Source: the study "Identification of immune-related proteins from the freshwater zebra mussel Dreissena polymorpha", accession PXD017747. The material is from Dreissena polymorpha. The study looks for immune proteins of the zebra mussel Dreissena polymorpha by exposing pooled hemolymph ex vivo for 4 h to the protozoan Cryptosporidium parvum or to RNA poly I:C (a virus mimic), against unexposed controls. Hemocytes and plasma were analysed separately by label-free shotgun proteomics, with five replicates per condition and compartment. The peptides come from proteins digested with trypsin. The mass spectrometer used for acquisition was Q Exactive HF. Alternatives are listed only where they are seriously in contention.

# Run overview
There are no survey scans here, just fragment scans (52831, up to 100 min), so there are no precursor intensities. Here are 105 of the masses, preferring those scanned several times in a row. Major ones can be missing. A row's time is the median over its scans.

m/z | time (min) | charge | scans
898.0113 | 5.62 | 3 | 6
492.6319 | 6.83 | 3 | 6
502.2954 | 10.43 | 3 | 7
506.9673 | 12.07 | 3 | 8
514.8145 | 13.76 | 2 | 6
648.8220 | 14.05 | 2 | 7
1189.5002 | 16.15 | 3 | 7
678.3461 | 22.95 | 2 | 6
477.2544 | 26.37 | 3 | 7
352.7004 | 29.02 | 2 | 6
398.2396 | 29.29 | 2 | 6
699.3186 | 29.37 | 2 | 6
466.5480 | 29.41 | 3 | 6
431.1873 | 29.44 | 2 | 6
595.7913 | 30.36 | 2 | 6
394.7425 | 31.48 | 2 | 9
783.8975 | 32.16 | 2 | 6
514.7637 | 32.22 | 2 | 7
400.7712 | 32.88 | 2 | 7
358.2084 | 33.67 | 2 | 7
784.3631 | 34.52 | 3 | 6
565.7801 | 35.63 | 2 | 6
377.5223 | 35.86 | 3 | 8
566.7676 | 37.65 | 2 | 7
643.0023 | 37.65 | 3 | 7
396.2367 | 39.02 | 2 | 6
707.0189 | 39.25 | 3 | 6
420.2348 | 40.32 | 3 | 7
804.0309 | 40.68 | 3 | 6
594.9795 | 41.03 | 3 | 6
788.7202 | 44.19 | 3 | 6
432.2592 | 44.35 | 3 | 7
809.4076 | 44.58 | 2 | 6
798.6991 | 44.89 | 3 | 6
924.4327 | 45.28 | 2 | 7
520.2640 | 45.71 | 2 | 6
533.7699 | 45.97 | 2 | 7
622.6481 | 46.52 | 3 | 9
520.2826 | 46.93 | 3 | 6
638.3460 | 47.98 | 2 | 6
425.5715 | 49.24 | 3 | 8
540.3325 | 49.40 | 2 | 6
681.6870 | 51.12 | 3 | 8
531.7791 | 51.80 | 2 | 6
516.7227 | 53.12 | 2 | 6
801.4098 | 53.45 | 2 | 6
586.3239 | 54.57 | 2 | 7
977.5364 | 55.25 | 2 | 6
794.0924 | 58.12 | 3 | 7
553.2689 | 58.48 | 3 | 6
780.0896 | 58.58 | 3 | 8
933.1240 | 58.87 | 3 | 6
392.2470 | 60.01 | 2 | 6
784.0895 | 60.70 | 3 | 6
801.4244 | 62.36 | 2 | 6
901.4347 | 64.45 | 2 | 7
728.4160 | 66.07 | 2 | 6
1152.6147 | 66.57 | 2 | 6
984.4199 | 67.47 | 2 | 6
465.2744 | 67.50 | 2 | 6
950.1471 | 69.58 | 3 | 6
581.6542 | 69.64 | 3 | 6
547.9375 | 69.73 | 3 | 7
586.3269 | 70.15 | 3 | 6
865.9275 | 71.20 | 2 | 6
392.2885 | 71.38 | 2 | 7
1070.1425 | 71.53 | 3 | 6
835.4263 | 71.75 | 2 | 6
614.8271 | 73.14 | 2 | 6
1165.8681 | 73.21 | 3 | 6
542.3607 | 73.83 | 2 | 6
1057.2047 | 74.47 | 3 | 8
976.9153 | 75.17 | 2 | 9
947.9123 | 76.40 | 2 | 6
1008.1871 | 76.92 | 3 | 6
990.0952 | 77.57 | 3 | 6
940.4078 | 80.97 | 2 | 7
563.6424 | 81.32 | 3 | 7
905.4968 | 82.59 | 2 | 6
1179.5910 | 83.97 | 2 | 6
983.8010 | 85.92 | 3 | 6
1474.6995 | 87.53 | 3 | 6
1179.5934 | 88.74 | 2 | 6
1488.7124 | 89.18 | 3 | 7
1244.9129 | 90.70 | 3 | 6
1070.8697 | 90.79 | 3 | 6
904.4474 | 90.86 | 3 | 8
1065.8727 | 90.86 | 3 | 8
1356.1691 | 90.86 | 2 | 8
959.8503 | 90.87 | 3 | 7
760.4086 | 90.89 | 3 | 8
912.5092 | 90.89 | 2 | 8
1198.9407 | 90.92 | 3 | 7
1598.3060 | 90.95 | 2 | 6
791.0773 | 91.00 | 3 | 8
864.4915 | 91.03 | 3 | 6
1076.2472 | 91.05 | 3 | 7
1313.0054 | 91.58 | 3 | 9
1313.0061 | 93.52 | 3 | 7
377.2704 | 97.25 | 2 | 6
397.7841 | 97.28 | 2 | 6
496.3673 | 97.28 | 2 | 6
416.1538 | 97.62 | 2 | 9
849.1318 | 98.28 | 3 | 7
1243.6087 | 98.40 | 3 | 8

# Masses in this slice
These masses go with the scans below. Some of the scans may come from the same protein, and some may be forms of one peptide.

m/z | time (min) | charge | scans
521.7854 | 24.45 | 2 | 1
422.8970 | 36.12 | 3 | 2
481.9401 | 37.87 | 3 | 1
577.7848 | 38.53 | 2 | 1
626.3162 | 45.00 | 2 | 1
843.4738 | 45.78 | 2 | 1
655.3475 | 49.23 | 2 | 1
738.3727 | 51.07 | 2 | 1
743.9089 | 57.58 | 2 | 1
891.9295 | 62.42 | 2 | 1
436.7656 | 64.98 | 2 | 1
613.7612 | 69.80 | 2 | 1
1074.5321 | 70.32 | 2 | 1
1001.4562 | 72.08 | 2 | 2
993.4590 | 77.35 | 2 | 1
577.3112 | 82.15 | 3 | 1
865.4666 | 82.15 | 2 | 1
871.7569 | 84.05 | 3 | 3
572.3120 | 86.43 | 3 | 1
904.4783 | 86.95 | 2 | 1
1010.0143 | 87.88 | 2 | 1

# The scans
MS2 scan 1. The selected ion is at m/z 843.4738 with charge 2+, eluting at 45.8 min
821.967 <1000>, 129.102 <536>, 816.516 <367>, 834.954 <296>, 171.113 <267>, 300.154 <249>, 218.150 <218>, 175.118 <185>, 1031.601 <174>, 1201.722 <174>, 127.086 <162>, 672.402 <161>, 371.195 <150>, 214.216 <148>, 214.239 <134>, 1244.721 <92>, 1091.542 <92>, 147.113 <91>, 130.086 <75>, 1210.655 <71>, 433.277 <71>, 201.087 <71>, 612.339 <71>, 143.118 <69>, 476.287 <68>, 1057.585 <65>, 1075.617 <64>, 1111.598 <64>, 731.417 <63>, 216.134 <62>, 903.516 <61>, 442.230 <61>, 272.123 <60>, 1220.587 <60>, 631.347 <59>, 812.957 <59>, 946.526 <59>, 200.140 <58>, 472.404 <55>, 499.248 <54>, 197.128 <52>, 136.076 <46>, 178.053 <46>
Match: VAEAAGIKEELVSK(carb)AK
Probability correct: 65%
Other candidates: VAEAAGIK(carb)EELVSKAK (15%)
From: NAC-A/B domain-containing protein (DPMN_080281, A0A9D3YUQ8), if the peptide is right
Labelled peaks (first sequence): 129.10 -> y1-H2O | 130.09 -> y1-NH3 | 143.12 -> a2 | 147.11 -> y1 | 171.11 -> b2 | 200.14 -> y2-H2O | 218.15 -> y2 | 272.12 -> internal AEA | 300.15 -> b3 | 371.20 -> b4 | 442.23 -> b5 | 476.29 -> y4 | 499.25 -> b6 | 612.34 -> b7 | 834.95 -> prec-NH3++ | 946.53 -> y8 | 1057.59 -> y9-NH3 | 1111.60 -> b11 | 1210.66 -> b12 | 1244.72 -> y11

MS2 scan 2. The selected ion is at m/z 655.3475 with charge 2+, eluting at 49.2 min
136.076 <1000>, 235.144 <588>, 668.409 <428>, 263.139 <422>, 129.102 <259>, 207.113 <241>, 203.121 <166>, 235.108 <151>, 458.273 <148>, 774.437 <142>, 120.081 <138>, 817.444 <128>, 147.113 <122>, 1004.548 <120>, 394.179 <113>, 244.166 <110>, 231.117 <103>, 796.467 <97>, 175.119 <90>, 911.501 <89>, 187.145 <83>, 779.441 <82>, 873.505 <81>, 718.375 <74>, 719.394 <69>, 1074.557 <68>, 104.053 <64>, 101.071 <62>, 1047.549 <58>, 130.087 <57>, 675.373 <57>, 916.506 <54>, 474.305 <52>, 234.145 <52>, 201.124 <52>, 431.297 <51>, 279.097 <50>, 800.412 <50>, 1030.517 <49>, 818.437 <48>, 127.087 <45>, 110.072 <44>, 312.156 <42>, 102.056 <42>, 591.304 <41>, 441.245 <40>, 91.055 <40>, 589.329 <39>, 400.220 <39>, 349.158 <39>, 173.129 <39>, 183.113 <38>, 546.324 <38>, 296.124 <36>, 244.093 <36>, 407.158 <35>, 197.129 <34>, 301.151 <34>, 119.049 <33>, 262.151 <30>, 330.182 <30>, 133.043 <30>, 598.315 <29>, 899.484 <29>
Match: YVMVVEDGK(carb)VK
Probability correct: 85%
From: Peroxiredoxin-5 (DPMN_086553, A0A9D4KR41)
Labelled peaks: 102.06 -> E immonium | 104.05 -> M immonium | 129.10 -> y1-H2O | 130.09 -> y1-NH3 | 136.08 -> Y immonium | 147.11 -> y1 | 203.12 -> internal VM-CO | 231.12 -> internal VM | 235.14 -> a2 | 263.14 -> b2 | 330.18 -> internal VMV | 394.18 -> b3 | 400.22 -> y7-H2O++ | 474.31 -> y4 | 589.33 -> y5 | 718.38 -> y6 | 800.41 -> y7-NH3 | 817.44 -> y7 | 899.48 -> y8-NH3 | 916.51 -> y8 | 1030.52 -> y9-NH3 | 1047.55 -> y9

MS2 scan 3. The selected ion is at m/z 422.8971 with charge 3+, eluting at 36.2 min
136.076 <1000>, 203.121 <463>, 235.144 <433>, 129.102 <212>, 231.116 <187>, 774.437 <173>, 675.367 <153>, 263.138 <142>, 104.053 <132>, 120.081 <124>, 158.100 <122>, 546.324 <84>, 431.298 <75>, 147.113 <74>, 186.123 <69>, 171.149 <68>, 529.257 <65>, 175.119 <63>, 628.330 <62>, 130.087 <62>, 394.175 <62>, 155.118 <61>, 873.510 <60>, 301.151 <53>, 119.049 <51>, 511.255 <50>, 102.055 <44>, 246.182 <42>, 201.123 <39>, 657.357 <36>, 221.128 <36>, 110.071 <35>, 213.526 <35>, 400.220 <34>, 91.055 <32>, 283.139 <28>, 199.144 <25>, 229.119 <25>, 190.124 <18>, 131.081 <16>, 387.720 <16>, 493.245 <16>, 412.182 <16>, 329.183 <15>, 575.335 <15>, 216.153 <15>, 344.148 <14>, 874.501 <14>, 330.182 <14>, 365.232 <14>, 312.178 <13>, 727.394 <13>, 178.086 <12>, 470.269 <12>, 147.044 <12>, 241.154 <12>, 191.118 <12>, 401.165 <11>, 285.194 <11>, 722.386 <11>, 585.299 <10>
Compared with scan 2, this peptide measures about 43.01 Da lighter. Recurring here: that scan's b2, b3 and y1. Shifted by that mass: scan 2's y4 to 431.30, y5 to 546.32, y6 to 675.37, y7 to 774.44, y8 to 873.51.
Match: YVMVVEDGKVK
Probability correct: 99%
From: Peroxiredoxin-5 (DPMN_086553, A0A9D4KR41)
Labelled peaks: 102.06 -> E immonium | 104.05 -> M immonium | 129.10 -> y1-H2O | 130.09 -> y1-NH3 | 136.08 -> Y immonium | 147.11 -> y1 | 171.15 -> internal VV-CO | 186.12 -> internal GK | 199.14 -> internal VV | 201.12 -> internal VE-CO | 203.12 -> internal VM-CO | 216.15 -> y4++ | 229.12 -> internal VE | 231.12 -> internal VM | 235.14 -> a2 | 246.18 -> y2 | 263.14 -> b2 | 285.19 -> internal GKV | 301.15 -> internal DGK | 329.18 -> y6-H2O++ | 330.18 -> internal VMV | 344.15 -> internal VED | 387.72 -> y7++ | 394.18 -> b3 | 400.22 -> internal DGKV | 401.17 -> internal VEDG | 431.30 -> y4 | 493.25 -> b4 | 511.26 -> b9++ | 546.32 -> y5 | 657.36 -> y6-H2O | 675.37 -> y6 | 774.44 -> y7 | 873.51 -> y8

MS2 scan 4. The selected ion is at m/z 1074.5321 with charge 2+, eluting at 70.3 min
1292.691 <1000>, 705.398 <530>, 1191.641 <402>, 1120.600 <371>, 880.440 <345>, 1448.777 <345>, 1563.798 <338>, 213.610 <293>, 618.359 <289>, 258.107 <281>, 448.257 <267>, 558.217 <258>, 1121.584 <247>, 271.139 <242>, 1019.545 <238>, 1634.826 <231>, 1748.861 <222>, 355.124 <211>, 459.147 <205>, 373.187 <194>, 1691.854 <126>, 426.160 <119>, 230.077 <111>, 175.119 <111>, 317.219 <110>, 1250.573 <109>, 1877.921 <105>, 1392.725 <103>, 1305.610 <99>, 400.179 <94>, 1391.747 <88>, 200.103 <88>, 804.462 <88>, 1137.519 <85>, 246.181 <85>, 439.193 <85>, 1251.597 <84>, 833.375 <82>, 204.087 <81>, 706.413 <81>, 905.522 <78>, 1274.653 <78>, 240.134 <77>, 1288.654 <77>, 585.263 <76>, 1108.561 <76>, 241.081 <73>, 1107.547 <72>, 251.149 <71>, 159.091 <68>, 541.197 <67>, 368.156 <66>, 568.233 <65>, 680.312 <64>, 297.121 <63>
Match: AAQEGGADGVTATNTVSGLMGLK
Probability correct: 99%
From: Dihydropyrimidine dehydrogenase [NADP(+)] (DPMN_064055, A0A9D4CCY5)
Labelled peaks: 200.10 -> internal AQ | 258.11 -> internal QE | 271.14 -> b3 | 317.22 -> y3 | 400.18 -> b4 | 439.19 -> b5-H2O | 448.26 -> y4 | 568.23 -> b7-NH3 | 585.26 -> b7 | 618.36 -> y6 | 705.40 -> y7 | 804.46 -> y8 | 905.52 -> y9 | 1019.55 -> y10 | 1120.60 -> y11 | 1191.64 -> y12 | 1274.65 -> y13-H2O | 1292.69 -> y13 | 1391.75 -> y14 | 1448.78 -> y15 | 1563.80 -> y16 | 1634.83 -> y17 | 1691.85 -> y18 | 1748.86 -> y19 | 1877.92 -> y20

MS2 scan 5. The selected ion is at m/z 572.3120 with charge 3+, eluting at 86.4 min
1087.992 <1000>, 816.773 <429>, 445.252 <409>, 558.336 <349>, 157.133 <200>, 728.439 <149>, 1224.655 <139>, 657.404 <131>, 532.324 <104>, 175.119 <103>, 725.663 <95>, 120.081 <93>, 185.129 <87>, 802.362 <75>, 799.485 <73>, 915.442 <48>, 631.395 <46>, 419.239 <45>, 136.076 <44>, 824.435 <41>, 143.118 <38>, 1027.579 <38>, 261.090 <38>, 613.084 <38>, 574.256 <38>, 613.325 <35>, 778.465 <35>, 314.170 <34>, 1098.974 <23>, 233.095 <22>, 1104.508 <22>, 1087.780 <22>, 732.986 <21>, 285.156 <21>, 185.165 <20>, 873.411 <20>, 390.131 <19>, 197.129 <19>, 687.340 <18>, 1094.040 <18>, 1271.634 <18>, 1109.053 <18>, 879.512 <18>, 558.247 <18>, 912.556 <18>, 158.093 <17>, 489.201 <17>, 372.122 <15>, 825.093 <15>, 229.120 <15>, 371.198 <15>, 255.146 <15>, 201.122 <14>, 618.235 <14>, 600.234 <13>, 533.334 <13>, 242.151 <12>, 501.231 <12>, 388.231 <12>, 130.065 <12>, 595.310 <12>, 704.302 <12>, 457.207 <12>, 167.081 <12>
Match: AIEMELDLAAVLGNVR as its M+1 isotope
Probability correct: 99%
From: Peroxiredoxin-5 (DPMN_086553, A0A9D4KR41)
Labelled peaks: 157.13 -> a2 | 158.09 -> y1-NH3 | 175.12 -> y1 | 185.13 -> b2 | 242.15 -> internal AAV | 285.16 -> internal LGN | 314.17 -> b3 | 371.20 -> y3-NH3 | 372.12 -> internal EME-H2O | 388.23 -> y3 | 390.13 -> internal EME | 445.25 -> y4 | 489.20 -> internal MELD | 558.34 -> y5 | 574.26 -> b5 | 657.40 -> y6 | 687.34 -> b6 | 728.44 -> y7 | 799.49 -> y8 | 802.36 -> b7 | 912.56 -> y9 | 915.44 -> b8 | 1027.58 -> y10

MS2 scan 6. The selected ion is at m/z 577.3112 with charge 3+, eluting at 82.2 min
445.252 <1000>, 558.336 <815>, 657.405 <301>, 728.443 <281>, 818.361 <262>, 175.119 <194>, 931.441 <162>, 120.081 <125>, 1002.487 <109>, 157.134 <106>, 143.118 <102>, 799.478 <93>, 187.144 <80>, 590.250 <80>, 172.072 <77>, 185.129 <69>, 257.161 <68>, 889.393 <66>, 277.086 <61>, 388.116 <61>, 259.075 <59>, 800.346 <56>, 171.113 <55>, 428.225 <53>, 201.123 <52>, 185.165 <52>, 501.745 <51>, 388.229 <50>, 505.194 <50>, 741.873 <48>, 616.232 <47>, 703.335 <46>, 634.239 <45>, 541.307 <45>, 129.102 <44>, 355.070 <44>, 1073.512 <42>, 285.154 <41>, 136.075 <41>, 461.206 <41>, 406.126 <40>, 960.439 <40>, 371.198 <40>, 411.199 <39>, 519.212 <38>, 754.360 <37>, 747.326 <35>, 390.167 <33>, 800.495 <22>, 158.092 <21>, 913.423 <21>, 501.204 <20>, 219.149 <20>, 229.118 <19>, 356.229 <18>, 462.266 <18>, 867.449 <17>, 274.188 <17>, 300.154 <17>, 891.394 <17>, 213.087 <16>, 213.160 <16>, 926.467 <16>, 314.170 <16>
Match: AIEM(ox)ELDLAAVLGNVR
Probability correct: 99%
From: Peroxiredoxin-5 (DPMN_086553, A0A9D4KR41)
Labelled peaks: 143.12 -> internal AV-CO | 157.13 -> a2 | 158.09 -> y1-NH3 | 171.11 -> internal AV | 172.07 -> internal GN | 175.12 -> y1 | 185.13 -> b2 | 185.17 -> internal VL-CO | 201.12 -> internal LD-CO | 213.16 -> internal VL | 229.12 -> internal LD | 257.16 -> y2-NH3 | 259.08 -> internal EM(ox)-H2O | 274.19 -> y2 | 277.09 -> internal EM(ox) | 285.15 -> internal LGN | 300.15 -> internal DLA | 314.17 -> b3 | 388.12 -> internal EM(ox)E-H2O | 388.23 -> y3 | 390.17 -> internal IEM(ox) | 406.13 -> internal EM(ox)E | 428.23 -> y4-NH3 | 445.25 -> y4 | 461.21 -> b4 | 505.19 -> internal M(ox)ELD | 519.21 -> internal IEM(ox)E | 541.31 -> y5-NH3 | 558.34 -> y5 | 590.25 -> b5 | 657.41 -> y6 | 703.34 -> b6 | 728.44 -> y7 | 754.36 -> b7-CH4SO | 799.48 -> y8 | 800.35 -> b7-H2O | 818.36 -> b7 | 867.45 -> b8-CH4SO | 931.44 -> b8 | 1002.49 -> b9 | 1073.51 -> b10

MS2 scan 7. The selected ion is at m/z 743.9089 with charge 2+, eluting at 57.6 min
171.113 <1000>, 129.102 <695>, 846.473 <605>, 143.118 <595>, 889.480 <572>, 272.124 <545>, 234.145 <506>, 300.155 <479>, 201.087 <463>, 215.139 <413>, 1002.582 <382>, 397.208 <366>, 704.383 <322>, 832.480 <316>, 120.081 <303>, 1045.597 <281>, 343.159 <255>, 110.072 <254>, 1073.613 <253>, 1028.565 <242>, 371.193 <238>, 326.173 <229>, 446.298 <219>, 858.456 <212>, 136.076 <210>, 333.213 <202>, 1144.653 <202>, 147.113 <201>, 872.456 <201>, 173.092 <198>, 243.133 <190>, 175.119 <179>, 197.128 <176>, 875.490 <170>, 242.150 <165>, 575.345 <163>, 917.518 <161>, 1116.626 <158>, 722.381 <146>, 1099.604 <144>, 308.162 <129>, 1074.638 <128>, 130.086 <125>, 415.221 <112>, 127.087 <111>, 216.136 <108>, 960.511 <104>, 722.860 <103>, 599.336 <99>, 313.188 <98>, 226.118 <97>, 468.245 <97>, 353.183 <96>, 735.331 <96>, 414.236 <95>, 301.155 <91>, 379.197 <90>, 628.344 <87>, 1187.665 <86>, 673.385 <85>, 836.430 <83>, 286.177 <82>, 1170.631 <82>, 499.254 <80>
Match: VAEAAGIK(carb)EELVSK
Probability correct: 90%
From: NAC-A/B domain-containing protein (DPMN_080281, A0A9D3YUQ8)
Labelled peaks: 129.10 -> y1-H2O | 130.09 -> y1-NH3 | 143.12 -> a2 | 147.11 -> y1 | 171.11 -> b2 | 216.14 -> y2-H2O | 234.15 -> y2 | 242.15 -> internal AGI | 272.12 -> internal AEA | 300.16 -> b3 | 313.19 -> internal AAGI | 333.21 -> y3 | 343.16 -> internal AEAA | 353.18 -> b4-H2O | 371.19 -> b4 | 414.24 -> internal IK(carb)E | 446.30 -> y4 | 499.25 -> b6 | 575.35 -> y5 | 704.38 -> y6 | 858.46 -> y7-NH3 | 875.49 -> y7 | 1028.57 -> y9-NH3 | 1045.60 -> y9 | 1099.60 -> y10-NH3 | 1116.63 -> y10 | 1170.63 -> y11-NH3 | 1187.67 -> y11

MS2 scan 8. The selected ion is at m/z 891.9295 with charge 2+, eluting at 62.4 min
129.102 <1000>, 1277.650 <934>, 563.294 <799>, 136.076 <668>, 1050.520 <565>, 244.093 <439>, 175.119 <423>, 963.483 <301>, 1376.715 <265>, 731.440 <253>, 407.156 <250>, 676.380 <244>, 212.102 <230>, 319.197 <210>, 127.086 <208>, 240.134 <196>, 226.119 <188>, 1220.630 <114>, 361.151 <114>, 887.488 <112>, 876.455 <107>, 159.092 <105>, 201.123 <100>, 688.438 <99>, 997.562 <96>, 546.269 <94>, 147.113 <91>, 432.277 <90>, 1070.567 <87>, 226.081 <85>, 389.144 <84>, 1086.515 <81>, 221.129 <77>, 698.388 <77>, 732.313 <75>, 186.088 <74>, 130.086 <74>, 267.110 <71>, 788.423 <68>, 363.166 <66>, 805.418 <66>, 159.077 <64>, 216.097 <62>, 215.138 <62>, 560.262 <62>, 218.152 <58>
Match: ENYVGGLSSAEIPQYR
Probability correct: 90%
From: Dihydropyrimidine dehydrogenase [NADP(+)] (DPMN_064055, A0A9D4CCY5)
Labelled peaks: 136.08 -> Y immonium | 159.08 -> internal SA | 175.12 -> y1 | 201.12 -> internal LS | 216.10 -> a2 | 226.08 -> b2-H2O | 226.12 -> internal PQ | 244.09 -> b2 | 389.14 -> b3-H2O | 407.16 -> b3 | 546.27 -> y4-NH3 | 563.29 -> y4 | 676.38 -> y5 | 805.42 -> y6 | 876.46 -> y7 | 963.48 -> y8 | 1050.52 -> y9 | 1220.63 -> y11 | 1277.65 -> y12 | 1376.72 -> y13

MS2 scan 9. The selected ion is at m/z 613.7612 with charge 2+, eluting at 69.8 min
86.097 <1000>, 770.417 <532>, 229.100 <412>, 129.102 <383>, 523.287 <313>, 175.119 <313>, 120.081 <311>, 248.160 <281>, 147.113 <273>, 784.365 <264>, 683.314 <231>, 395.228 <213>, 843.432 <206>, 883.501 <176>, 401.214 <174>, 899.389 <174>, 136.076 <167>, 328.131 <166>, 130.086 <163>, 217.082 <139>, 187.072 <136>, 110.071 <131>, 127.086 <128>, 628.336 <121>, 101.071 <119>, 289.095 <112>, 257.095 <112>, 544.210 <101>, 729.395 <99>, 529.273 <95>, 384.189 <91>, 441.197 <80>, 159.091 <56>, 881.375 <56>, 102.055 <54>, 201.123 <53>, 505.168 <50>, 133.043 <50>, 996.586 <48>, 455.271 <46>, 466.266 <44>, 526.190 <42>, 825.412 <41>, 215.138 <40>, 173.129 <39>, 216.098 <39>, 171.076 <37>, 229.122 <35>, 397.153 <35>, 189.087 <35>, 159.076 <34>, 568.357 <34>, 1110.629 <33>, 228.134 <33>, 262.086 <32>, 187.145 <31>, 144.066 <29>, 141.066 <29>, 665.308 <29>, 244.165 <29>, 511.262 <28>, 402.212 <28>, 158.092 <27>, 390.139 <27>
Match: C(pyrocam)LADTC(cam)GAFTK
Probability correct: 75%
From: Peroxiredoxin-5 (DPMN_086553, A0A9D4KR41), if the peptide is right
Labelled peaks: 86.10 -> L/I immonium | 120.08 -> F immonium | 129.10 -> y1-H2O | 130.09 -> y1-NH3 | 133.04 -> C(cam) immonium | 147.11 -> y1 | 159.08 -> internal AD-CO | 187.07 -> internal AD | 189.09 -> internal DT-CO | 217.08 -> internal DT | 229.10 -> a2 | 248.16 -> y2 | 257.10 -> b2 | 262.09 -> internal TC(cam) | 289.10 -> internal C(cam)GA | 328.13 -> b3 | 395.23 -> y3 | 441.20 -> y8-H2O++ | 466.27 -> y4 | 523.29 -> y5 | 526.19 -> b5-H2O | 544.21 -> b5 | 665.31 -> y6-H2O | 683.31 -> y6 | 784.37 -> y7 | 881.38 -> y8-H2O | 899.39 -> y8

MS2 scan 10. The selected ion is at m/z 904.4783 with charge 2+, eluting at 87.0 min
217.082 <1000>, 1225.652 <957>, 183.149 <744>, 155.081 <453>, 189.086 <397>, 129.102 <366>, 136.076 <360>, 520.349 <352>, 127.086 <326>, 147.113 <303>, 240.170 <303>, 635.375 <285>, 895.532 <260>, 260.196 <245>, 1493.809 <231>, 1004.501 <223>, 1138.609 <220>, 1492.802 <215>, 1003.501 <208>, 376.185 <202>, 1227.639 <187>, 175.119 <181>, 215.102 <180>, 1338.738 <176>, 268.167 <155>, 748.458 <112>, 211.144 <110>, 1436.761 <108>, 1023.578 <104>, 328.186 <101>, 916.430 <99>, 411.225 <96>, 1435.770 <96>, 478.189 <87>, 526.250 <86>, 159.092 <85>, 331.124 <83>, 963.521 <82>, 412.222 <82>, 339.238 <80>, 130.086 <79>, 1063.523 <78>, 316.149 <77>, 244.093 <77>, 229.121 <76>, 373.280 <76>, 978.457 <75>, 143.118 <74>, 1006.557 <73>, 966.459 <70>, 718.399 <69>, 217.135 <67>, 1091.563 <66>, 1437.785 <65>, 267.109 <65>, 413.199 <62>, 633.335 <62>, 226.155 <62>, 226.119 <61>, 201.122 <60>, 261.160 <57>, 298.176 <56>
Match: SEVGPISDQFIDFLIK
Probability correct: 99%
From: Bactericidal permeability-increasing protein (DPMN_169894, A0A9D4DYI6)
Labelled peaks: 127.09 -> internal GP-CO | 129.10 -> y1-H2O | 130.09 -> y1-NH3 | 147.11 -> y1 | 155.08 -> internal GP | 183.15 -> internal PI-CO | 189.09 -> a2 | 201.12 -> internal IS | 211.14 -> internal PI | 217.08 -> b2 | 244.09 -> internal DQ | 260.20 -> y2 | 261.16 -> internal FI | 268.17 -> internal GPI | 298.18 -> internal PIS | 316.15 -> b3 | 331.12 -> internal SDQ | 373.28 -> y3 | 376.19 -> internal FID | 413.20 -> internal PISD | 478.19 -> internal SDQF | 520.35 -> y4 | 635.38 -> y5 | 718.40 -> y12++ | 748.46 -> y6 | 895.53 -> y7 | 1006.56 -> y8-NH3 | 1023.58 -> y8 | 1138.61 -> y9 | 1225.65 -> y10 | 1338.74 -> y11 | 1435.77 -> y12 | 1492.80 -> y13 | 1493.81 -> y13 iso1

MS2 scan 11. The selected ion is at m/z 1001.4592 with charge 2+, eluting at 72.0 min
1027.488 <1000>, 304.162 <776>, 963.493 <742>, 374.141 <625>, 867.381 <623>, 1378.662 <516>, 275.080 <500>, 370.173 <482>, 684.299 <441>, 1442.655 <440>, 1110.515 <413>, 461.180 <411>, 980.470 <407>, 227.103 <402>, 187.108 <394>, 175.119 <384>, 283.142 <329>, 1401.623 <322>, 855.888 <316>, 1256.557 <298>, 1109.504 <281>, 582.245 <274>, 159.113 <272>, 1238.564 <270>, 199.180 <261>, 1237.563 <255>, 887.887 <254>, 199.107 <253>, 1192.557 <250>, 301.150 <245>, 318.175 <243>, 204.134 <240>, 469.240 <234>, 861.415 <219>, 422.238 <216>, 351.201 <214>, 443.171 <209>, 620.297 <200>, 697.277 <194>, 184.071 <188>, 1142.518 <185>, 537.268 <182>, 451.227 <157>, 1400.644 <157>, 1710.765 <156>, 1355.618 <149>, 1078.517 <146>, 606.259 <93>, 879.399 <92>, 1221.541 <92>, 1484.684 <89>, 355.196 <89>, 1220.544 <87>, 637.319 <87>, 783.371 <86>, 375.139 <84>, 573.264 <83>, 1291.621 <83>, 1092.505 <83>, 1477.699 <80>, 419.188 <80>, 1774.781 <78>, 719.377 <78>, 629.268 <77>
Match: SVNC(cam)VSVNDPFVM(ox)DAFGK
Probability correct: 99%
From: Peroxiredoxin-5 (DPMN_086553, A0A9D4KR41)
Labelled peaks: 159.11 -> a2 | 187.11 -> b2 | 204.13 -> y2 | 283.14 -> b3-H2O | 301.15 -> b3 | 351.20 -> y3 | 422.24 -> y4 | 443.17 -> b4-H2O | 461.18 -> b4 | 537.27 -> y5 | 606.26 -> internal PFVM(ox)D | 620.30 -> y6-CH4SO | 629.27 -> b6-H2O | 684.30 -> y6 | 783.37 -> y7 | 963.49 -> y9-CH4SO | 1027.49 -> y9 | 1078.52 -> y10-CH4SO | 1142.52 -> y10 | 1192.56 -> y11-CH4SO | 1256.56 -> y11 | 1291.62 -> y12-CH4SO | 1355.62 -> y12 | 1378.66 -> y13-CH4SO | 1442.66 -> y13

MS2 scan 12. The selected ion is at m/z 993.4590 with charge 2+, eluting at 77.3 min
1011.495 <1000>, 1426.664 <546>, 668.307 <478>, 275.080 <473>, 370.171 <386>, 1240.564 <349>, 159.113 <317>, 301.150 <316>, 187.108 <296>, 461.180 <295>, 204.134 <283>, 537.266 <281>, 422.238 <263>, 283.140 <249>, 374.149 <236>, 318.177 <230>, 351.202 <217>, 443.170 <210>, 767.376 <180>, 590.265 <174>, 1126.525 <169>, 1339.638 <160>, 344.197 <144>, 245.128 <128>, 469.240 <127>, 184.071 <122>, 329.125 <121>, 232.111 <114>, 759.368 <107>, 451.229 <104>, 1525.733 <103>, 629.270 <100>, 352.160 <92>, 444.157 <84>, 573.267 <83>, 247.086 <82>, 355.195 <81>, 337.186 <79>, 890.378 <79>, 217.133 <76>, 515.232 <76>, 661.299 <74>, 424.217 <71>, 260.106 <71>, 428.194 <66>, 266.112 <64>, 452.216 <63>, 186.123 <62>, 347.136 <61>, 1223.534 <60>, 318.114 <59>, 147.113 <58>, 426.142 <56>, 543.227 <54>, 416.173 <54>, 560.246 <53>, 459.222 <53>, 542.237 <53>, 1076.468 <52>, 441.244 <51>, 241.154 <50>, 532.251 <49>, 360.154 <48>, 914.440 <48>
Relative to scan 11, this peptide measures about 16.00 Da lighter. The peaks in common include scan 11's b2, b3, b4, y2, y3, y4 and y5. Moved by the same mass: that scan's y6 to 668.31, y7 to 767.38, y9 to 1011.50, y10 to 1126.53, y11 to 1240.56.
Match: SVNC(cam)VSVNDPFVMDAFGK
Probability correct: 99%
From: Peroxiredoxin-5 (DPMN_086553, A0A9D4KR41)
Labelled peaks: 147.11 -> y1 | 159.11 -> a2 | 186.12 -> y2-H2O | 187.11 -> b2 | 204.13 -> y2 | 217.13 -> internal PF-CO | 232.11 -> internal C(cam)V-CO | 245.13 -> internal PF | 247.09 -> internal NC(cam)-CO | 260.11 -> internal C(cam)V | 275.08 -> internal NC(cam) | 283.14 -> b3-H2O | 301.15 -> b3 | 318.11 -> internal MDA | 329.13 -> internal C(cam)VS-H2O | 344.20 -> internal PFV | 347.14 -> internal C(cam)VS | 351.20 -> y3 | 360.15 -> internal DPF | 374.15 -> internal VNC(cam) | 422.24 -> y4 | 443.17 -> b4-H2O | 444.16 -> b4-NH3 | 459.22 -> internal DPFV | 461.18 -> b4 | 532.25 -> a5 | 537.27 -> y5 | 542.24 -> b5-H2O | 543.23 -> b5-NH3 | 560.25 -> b5 | 590.27 -> internal PFVMD | 629.27 -> b6-H2O | 661.30 -> internal PFVMDA | 668.31 -> y6 | 767.38 -> y7 | 914.44 -> y8 | 1011.50 -> y9 | 1126.53 -> y10 | 1223.53 -> y11-NH3 | 1240.56 -> y11 | 1339.64 -> y12 | 1426.66 -> y13 | 1525.73 -> y14

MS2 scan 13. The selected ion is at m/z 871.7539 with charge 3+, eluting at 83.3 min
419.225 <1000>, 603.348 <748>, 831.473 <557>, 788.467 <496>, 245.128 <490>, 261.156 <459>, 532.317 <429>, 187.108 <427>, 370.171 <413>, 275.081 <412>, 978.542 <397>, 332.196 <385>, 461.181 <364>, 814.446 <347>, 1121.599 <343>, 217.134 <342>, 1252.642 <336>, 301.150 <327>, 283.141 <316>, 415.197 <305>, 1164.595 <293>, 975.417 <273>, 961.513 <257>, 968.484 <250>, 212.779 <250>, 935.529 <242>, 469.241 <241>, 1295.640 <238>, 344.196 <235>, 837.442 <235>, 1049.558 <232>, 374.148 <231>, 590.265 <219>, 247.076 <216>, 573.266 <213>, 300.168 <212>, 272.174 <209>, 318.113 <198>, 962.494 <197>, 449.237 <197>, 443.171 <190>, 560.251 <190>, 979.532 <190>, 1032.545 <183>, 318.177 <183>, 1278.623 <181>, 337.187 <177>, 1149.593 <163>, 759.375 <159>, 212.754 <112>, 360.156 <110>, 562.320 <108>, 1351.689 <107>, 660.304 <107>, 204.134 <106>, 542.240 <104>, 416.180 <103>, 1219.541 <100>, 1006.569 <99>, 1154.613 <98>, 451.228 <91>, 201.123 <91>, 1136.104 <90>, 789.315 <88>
Compared with scan 12, the neutral mass is about 627.34 Da heavier. Recurring here: scan 12's b2, b3, b4, b5 and y2. Shifted by that mass: that scan's y3 to 978.54 (y10 here), y4 to 1049.56 (y11 here), y5 to 1164.60 (y12 here), y6 to 1295.64 (y13 here).
Match: SVNC(cam)VSVNDPFVMDAFGK(carb)ALSAGGK
Probability correct: 90%
From: Peroxiredoxin-5 (DPMN_086553, A0A9D4KR41)
Labelled peaks: 187.11 -> b2 | 201.12 -> internal LS | 204.13 -> y2 | 217.13 -> internal PF-CO | 245.13 -> internal PF | 247.08 -> internal MD | 261.16 -> y3 | 275.08 -> internal NC(cam) | 283.14 -> b3-H2O | 300.17 -> internal GK(carb)A | 301.15 -> b3 | 318.11 -> internal MDA | 332.20 -> y4 | 344.20 -> internal PFV | 360.16 -> internal DPF | 374.15 -> internal VNC(cam) | 416.18 -> internal SVND | 419.23 -> y5 | 443.17 -> b4-H2O | 461.18 -> b4 | 532.32 -> y6 | 542.24 -> b5-H2O | 560.25 -> b5 | 590.27 -> internal PFVMD | 603.35 -> y7 | 814.45 -> y9-NH3 | 831.47 -> y9 | 961.51 -> y10-NH3 | 975.42 -> b9 | 978.54 -> y10 | 1032.55 -> y11-NH3 | 1049.56 -> y11 | 1164.60 -> y12 | 1219.54 -> b11 | 1278.62 -> y13-NH3 | 1295.64 -> y13

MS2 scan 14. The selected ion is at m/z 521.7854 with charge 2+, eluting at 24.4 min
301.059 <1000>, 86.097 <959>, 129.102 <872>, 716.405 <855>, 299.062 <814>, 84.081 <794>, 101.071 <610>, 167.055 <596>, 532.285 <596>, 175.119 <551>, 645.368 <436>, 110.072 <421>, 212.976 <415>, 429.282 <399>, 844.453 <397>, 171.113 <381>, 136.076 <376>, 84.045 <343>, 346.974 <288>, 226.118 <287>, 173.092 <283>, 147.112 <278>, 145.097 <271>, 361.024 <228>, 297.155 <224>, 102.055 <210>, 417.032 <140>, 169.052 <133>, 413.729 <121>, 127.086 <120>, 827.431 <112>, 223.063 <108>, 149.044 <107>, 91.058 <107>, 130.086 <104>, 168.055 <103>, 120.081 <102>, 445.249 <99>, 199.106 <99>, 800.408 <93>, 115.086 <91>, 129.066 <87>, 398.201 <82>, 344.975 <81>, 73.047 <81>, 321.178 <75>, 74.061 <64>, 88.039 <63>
Match: TPQALSAAQR
Probability correct: 99%
From: HTH cro/C1-type domain-containing protein (DPMN_080740, A0A9D3YRI7)
Labelled peaks: 74.06 -> a1 | 84.05 -> Q-NH3 immonium | 86.10 -> L/I immonium | 101.07 -> Q immonium | 171.11 -> a2 | 175.12 -> y1 | 199.11 -> b2 | 297.16 -> internal PQA | 398.20 -> b4 | 413.73 -> y8-H2O++ | 445.25 -> y4 | 532.29 -> y5 | 645.37 -> y6 | 716.41 -> y7 | 827.43 -> y8-NH3 | 844.45 -> y8

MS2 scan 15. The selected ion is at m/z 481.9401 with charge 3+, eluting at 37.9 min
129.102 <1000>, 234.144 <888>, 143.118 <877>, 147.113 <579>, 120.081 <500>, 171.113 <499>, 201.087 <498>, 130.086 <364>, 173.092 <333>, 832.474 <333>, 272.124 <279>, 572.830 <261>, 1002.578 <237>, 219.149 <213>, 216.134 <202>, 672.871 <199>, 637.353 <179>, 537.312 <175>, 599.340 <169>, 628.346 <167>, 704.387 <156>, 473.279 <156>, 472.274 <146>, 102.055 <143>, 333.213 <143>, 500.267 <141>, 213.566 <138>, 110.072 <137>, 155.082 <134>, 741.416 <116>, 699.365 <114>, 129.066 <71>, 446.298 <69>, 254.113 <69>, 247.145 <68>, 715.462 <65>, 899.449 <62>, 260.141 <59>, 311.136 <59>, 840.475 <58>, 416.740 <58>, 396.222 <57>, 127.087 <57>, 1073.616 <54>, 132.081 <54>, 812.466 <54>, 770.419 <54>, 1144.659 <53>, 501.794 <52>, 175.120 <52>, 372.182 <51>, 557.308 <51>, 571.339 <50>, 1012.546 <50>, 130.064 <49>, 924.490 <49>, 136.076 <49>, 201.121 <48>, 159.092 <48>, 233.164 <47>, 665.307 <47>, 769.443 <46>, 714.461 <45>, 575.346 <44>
Compared with scan 7, this peptide measures about 43.00 Da lighter. The peaks in common include scan 7's b2, y1, y2, y3, y4, y5 and y6. Shifted by that mass: scan 7's y7 to 832.47, y9 to 1002.58, y10 to 1073.62, y11 to 1144.66.
Match: VAEAAGIKEELVSK
Probability correct: 99%
From: NAC-A/B domain-containing protein (DPMN_080281, A0A9D3YUQ8)
Labelled peaks: 102.06 -> E immonium | 129.07 -> internal AG | 129.10 -> y1-H2O | 130.09 -> y1-NH3 | 143.12 -> a2 | 147.11 -> y1 | 171.11 -> b2 | 173.09 -> internal AE-CO | 201.09 -> internal AE | 216.13 -> y2-H2O | 234.14 -> y2 | 254.11 -> internal AEA-H2O | 272.12 -> internal AEA | 333.21 -> y3 | 416.74 -> y7++ | 446.30 -> y4 | 473.28 -> y8++ | 500.27 -> internal IKEE | 501.79 -> y9++ | 537.31 -> y10++ | 572.83 -> y11++ | 575.35 -> y5 | 628.35 -> y12-H2O++ | 637.35 -> y12++ | 672.87 -> y13++ | 704.39 -> y6 | 832.47 -> y7 | 1002.58 -> y9 | 1073.62 -> y10 | 1144.66 -> y11

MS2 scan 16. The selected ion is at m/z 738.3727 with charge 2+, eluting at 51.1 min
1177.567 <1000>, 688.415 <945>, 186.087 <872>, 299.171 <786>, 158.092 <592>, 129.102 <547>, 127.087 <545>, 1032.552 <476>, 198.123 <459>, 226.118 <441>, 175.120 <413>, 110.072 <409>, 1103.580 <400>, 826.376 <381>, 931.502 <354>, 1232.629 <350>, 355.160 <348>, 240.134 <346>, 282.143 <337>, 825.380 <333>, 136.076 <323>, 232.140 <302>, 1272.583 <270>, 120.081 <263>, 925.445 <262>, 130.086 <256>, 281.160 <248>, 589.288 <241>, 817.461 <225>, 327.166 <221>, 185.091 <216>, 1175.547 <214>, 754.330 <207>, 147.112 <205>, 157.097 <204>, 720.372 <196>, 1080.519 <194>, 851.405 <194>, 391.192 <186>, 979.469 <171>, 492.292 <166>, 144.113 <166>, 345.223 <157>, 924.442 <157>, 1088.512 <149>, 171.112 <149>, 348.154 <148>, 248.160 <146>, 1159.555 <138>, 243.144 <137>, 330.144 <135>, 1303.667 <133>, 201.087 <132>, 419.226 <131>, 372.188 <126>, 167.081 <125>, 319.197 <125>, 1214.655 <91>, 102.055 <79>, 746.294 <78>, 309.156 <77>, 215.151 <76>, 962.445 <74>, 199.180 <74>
Match: NALPTQMC(cam)QLATK
Probability correct: 99%
From: Bactericidal permeability-increasing protein (DPMN_169894, A0A9D4DYI6)
Labelled peaks: 129.10 -> y1-H2O | 130.09 -> y1-NH3 | 147.11 -> y1 | 158.09 -> a2 | 186.09 -> b2 | 248.16 -> y2 | 281.16 -> b3-H2O | 282.14 -> b3-NH3 | 299.17 -> b3 | 309.16 -> internal PTQ-H2O | 319.20 -> y3 | 327.17 -> internal PTQ | 589.29 -> y10++ | 720.37 -> y6 | 746.29 -> internal PTQMC(cam)Q | 851.41 -> y7 | 962.45 -> y8-NH3 | 979.47 -> y8 | 1080.52 -> y9 | 1159.56 -> y10-H2O | 1177.57 -> y10

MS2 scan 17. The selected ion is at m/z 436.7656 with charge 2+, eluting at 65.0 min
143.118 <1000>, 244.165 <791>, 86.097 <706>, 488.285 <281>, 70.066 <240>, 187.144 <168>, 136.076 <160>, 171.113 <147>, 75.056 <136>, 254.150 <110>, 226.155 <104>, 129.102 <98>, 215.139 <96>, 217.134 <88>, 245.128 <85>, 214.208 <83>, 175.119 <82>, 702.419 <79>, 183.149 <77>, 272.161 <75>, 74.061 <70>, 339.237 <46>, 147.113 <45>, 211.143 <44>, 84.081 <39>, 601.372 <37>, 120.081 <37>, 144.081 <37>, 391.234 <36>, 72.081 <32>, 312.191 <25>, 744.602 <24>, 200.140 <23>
Match: GITLPFPK
Probability correct: 99%
From: Bactericidal permeability-increasing protein (DPMN_169894, A0A9D4DYI6)
Labelled peaks: 70.07 -> P immonium | 74.06 -> T immonium | 84.08 -> K-NH3 immonium | 86.10 -> L/I immonium | 120.08 -> F immonium | 129.10 -> y1-H2O | 143.12 -> a2 | 147.11 -> y1 | 171.11 -> b2 | 183.15 -> internal LP-CO | 187.14 -> internal IT-CO | 211.14 -> internal LP | 215.14 -> internal IT | 217.13 -> internal PF-CO | 226.16 -> y2-H2O | 244.17 -> y2 | 245.13 -> internal PF | 254.15 -> b3-H2O | 272.16 -> b3 | 312.19 -> internal TLP | 391.23 -> y3 | 488.29 -> y4 | 601.37 -> y5 | 702.42 -> y6

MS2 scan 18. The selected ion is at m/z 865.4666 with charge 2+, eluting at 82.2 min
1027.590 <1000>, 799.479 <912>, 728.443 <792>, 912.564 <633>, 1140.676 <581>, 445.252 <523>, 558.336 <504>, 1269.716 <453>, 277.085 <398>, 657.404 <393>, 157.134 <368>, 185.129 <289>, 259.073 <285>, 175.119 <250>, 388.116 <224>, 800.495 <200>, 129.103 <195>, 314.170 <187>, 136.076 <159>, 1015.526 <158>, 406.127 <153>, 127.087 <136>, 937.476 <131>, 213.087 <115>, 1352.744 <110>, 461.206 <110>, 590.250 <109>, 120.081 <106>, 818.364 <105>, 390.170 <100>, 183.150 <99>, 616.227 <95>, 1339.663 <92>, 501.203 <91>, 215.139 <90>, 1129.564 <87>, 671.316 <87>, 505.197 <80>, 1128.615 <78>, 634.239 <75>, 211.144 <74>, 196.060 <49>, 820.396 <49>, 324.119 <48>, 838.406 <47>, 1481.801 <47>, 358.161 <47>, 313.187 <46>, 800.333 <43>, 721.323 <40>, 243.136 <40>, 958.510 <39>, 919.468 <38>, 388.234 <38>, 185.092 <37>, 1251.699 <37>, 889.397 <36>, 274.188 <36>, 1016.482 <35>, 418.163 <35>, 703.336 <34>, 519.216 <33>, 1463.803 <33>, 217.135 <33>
The same neutral mass as scan 6, in a different charge state and at about the same time. The peaks in common include that scan's y1, y2, y3, y4, y5, y6, y7 and y8.
Match: AIEM(ox)ELDLAAVLGNVR
Probability correct: 90%
From: Peroxiredoxin-5 (DPMN_086553, A0A9D4KR41)
Labelled peaks: 157.13 -> a2 | 175.12 -> y1 | 185.13 -> b2 | 215.14 -> internal IE-CO | 243.14 -> internal IE | 259.07 -> internal EM(ox)-H2O | 274.19 -> y2 | 277.09 -> internal EM(ox) | 314.17 -> b3 | 358.16 -> internal ELD | 388.12 -> internal EM(ox)E-H2O | 388.23 -> y3 | 390.17 -> internal IEM(ox) | 406.13 -> internal EM(ox)E | 445.25 -> y4 | 461.21 -> b4 | 505.20 -> internal M(ox)ELD | 519.22 -> internal IEM(ox)E | 558.34 -> y5 | 590.25 -> b5 | 657.40 -> y6 | 703.34 -> b6 | 728.44 -> y7 | 799.48 -> y8 | 818.36 -> b7 | 912.56 -> y9 | 1027.59 -> y10 | 1140.68 -> y11 | 1251.70 -> y12-H2O | 1269.72 -> y12 | 1481.80 -> y14-CH4SO

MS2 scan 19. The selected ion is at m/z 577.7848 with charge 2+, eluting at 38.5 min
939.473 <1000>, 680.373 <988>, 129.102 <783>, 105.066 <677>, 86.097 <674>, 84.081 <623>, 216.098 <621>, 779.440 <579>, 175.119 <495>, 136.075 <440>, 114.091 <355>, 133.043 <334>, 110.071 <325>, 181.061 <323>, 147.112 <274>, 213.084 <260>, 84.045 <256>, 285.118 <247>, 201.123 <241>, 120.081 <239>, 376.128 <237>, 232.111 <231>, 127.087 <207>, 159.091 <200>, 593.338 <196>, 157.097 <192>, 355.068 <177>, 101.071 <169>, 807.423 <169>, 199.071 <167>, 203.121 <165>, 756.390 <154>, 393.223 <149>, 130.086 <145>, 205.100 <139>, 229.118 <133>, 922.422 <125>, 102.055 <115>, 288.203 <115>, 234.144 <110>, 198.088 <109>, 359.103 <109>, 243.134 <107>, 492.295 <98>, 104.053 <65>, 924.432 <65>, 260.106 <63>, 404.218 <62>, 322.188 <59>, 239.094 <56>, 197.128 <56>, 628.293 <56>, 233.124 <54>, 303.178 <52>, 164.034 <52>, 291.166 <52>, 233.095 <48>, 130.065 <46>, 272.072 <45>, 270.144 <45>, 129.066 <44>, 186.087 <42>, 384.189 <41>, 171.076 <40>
Match: SQC(cam)VSTVAFR
Probability correct: 99%
From: GPI-anchor transamidase (DPMN_152542, A0A9D4FHF8)
Labelled peaks: 84.05 -> Q-NH3 immonium | 101.07 -> Q immonium | 120.08 -> F immonium | 133.04 -> C(cam) immonium | 175.12 -> y1 | 198.09 -> b2-H2O | 199.07 -> b2-NH3 | 216.10 -> b2 | 322.19 -> y2 | 359.10 -> b3-NH3 | 376.13 -> b3 | 393.22 -> y3 | 492.30 -> y4 | 593.34 -> y5 | 680.37 -> y6 | 779.44 -> y7 | 939.47 -> y8

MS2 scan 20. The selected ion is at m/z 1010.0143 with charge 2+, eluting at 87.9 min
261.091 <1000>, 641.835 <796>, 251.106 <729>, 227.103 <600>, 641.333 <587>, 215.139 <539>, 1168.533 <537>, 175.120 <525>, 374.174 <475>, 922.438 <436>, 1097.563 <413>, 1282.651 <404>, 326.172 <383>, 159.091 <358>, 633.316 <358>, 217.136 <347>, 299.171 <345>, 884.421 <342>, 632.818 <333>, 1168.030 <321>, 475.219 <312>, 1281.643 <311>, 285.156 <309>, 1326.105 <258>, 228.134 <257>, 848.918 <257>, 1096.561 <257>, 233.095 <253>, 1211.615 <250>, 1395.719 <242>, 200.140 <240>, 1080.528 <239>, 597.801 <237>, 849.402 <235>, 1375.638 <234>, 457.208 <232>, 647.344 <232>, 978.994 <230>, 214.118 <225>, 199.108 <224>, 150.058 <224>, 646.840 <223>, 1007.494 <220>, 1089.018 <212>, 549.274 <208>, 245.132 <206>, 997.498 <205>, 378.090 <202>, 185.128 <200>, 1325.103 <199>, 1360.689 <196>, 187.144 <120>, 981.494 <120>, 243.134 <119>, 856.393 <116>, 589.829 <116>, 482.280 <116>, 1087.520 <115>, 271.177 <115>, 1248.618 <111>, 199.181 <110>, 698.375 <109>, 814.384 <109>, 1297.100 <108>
Match: ALKNNNNDIVNAIMELTM as its M+1 isotope
Probability correct: 80%
Other candidates: ALKNNNNDIVN(deam)AIMELTM (10%)
From: NAC-A/B domain-containing protein (DPMN_080281, A0A9D3YUQ8)
Labelled peaks (first sequence): 150.06 -> y1 | 185.13 -> b2 | 233.10 -> y2-H2O | 251.11 -> y2 | 285.16 -> internal VNA | 299.17 -> internal NAI | 374.17 -> internal IME | 475.22 -> y4-H2O | 632.82 -> b12-NH3++ | 633.32 -> b12-NH3++ iso1 | 641.33 -> b12++ | 641.84 -> b12++ iso1 | 884.42 -> b8 | 922.44 -> y8 | 997.50 -> b9 | 1281.64 -> b12 | 1282.65 -> b12 iso1

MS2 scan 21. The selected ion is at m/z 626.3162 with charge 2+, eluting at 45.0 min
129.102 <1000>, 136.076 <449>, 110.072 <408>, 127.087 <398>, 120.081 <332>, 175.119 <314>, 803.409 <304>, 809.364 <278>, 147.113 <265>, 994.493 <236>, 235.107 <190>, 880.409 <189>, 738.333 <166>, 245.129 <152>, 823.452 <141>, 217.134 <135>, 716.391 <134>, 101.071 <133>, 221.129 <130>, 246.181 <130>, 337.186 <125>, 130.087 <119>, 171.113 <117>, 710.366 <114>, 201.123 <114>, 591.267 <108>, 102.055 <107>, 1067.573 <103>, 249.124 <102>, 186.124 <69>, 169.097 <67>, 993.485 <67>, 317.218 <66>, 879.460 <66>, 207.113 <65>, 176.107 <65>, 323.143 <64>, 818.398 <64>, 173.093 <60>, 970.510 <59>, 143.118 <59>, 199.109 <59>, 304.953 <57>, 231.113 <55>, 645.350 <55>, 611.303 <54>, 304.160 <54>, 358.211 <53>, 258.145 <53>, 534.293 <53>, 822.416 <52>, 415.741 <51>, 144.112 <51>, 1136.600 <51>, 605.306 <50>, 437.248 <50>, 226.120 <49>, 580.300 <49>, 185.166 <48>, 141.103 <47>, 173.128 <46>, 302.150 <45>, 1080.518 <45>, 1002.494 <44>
Match: SGIDYANDVAVK
Probability correct: 99%
From: Bactericidal permeability-increasing protein (DPMN_169894, A0A9D4DYI6)
Labelled peaks: 129.10 -> y1-H2O | 130.09 -> y1-NH3 | 136.08 -> Y immonium | 147.11 -> y1 | 246.18 -> y2 | 258.15 -> b3 | 317.22 -> y3 | 645.35 -> y6 | 716.39 -> y7 | 879.46 -> y8 | 994.49 -> y9

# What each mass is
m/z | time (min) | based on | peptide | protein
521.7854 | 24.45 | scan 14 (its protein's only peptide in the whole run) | TPQALSAAQR | HTH cro/C1-type domain-containing protein (A0A9D3YRI7) (rests on one peptide)
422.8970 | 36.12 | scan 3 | YVMVVEDGKVK | Peroxiredoxin-5 (A0A9D4KR41)
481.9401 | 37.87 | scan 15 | VAEAAGIKEELVSK | NAC-A/B domain-containing protein (A0A9D3YUQ8)
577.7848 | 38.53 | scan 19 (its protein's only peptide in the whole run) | SQC(cam)VSTVAFR | GPI-anchor transamidase (A0A9D4FHF8) (rests on one peptide)
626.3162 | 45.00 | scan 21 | SGIDYANDVAVK | Bactericidal permeability-increasing protein (A0A9D4DYI6)
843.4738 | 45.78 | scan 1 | VAEAAGIKEELVSK(carb)AK (uncertain) | NAC-A/B domain-containing protein (A0A9D3YUQ8), if the peptide is right
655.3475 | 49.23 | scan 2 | YVMVVEDGK(carb)VK | Peroxiredoxin-5 (A0A9D4KR41)
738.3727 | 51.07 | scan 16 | NALPTQMC(cam)QLATK | Bactericidal permeability-increasing protein (A0A9D4DYI6)
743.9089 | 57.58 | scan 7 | VAEAAGIK(carb)EELVSK | NAC-A/B domain-containing protein (A0A9D3YUQ8)
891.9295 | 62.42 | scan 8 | ENYVGGLSSAEIPQYR | Dihydropyrimidine dehydrogenase [NADP(+)] (A0A9D4CCY5)
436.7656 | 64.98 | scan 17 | GITLPFPK | Bactericidal permeability-increasing protein (A0A9D4DYI6)
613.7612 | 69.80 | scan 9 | C(pyrocam)LADTC(cam)GAFTK (uncertain) | Peroxiredoxin-5 (A0A9D4KR41), if the peptide is right
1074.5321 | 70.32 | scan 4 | AAQEGGADGVTATNTVSGLMGLK | Dihydropyrimidine dehydrogenase [NADP(+)] (A0A9D4CCY5)
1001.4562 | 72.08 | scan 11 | SVNC(cam)VSVNDPFVM(ox)DAFGK | Peroxiredoxin-5 (A0A9D4KR41)
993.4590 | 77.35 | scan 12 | SVNC(cam)VSVNDPFVMDAFGK | Peroxiredoxin-5 (A0A9D4KR41)
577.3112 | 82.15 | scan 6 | AIEM(ox)ELDLAAVLGNVR | Peroxiredoxin-5 (A0A9D4KR41)
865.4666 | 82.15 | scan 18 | AIEM(ox)ELDLAAVLGNVR | Peroxiredoxin-5 (A0A9D4KR41)
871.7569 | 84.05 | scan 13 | SVNC(cam)VSVNDPFVMDAFGK(carb)ALSAGGK | Peroxiredoxin-5 (A0A9D4KR41)
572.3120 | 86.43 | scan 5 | AIEMELDLAAVLGNVR as its M+1 isotope | Peroxiredoxin-5 (A0A9D4KR41)
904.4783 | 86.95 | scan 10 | SEVGPISDQFIDFLIK | Bactericidal permeability-increasing protein (A0A9D4DYI6)
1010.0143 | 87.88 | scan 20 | ALKNNNNDIVNAIMELTM as its M+1 isotope (uncertain) | NAC-A/B domain-containing protein (A0A9D3YUQ8)

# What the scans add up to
- Scans 2, 3, 5, 6, 11, 12, 13 and 18: 4 peptides of Peroxiredoxin-5 (DPMN_086553, A0A9D4KR41). These scans cover residues 100-124, 138-153 and 157-167 of its 190 residues. Scan 9 may belong here too.
- Scans 4 and 8: 2 peptides of Dihydropyrimidine dehydrogenase [NADP(+)] (DPMN_064055, A0A9D4CCY5). These scans cover residues 220-235 and 723-745 of its 1033 residues.
- Scans 7, 15 and 20: 2 peptides of NAC-A/B domain-containing protein (DPMN_080281, A0A9D3YUQ8). These scans cover residues 43-56 and 190-207 of its 207 residues. Scan 1 may belong here too.
- Scans 10, 16, 17 and 21: 4 peptides of Bactericidal permeability-increasing protein (DPMN_169894, A0A9D4DYI6). These scans cover residues 42-53, 191-203, 423-438 and 456-463 of its 518 residues.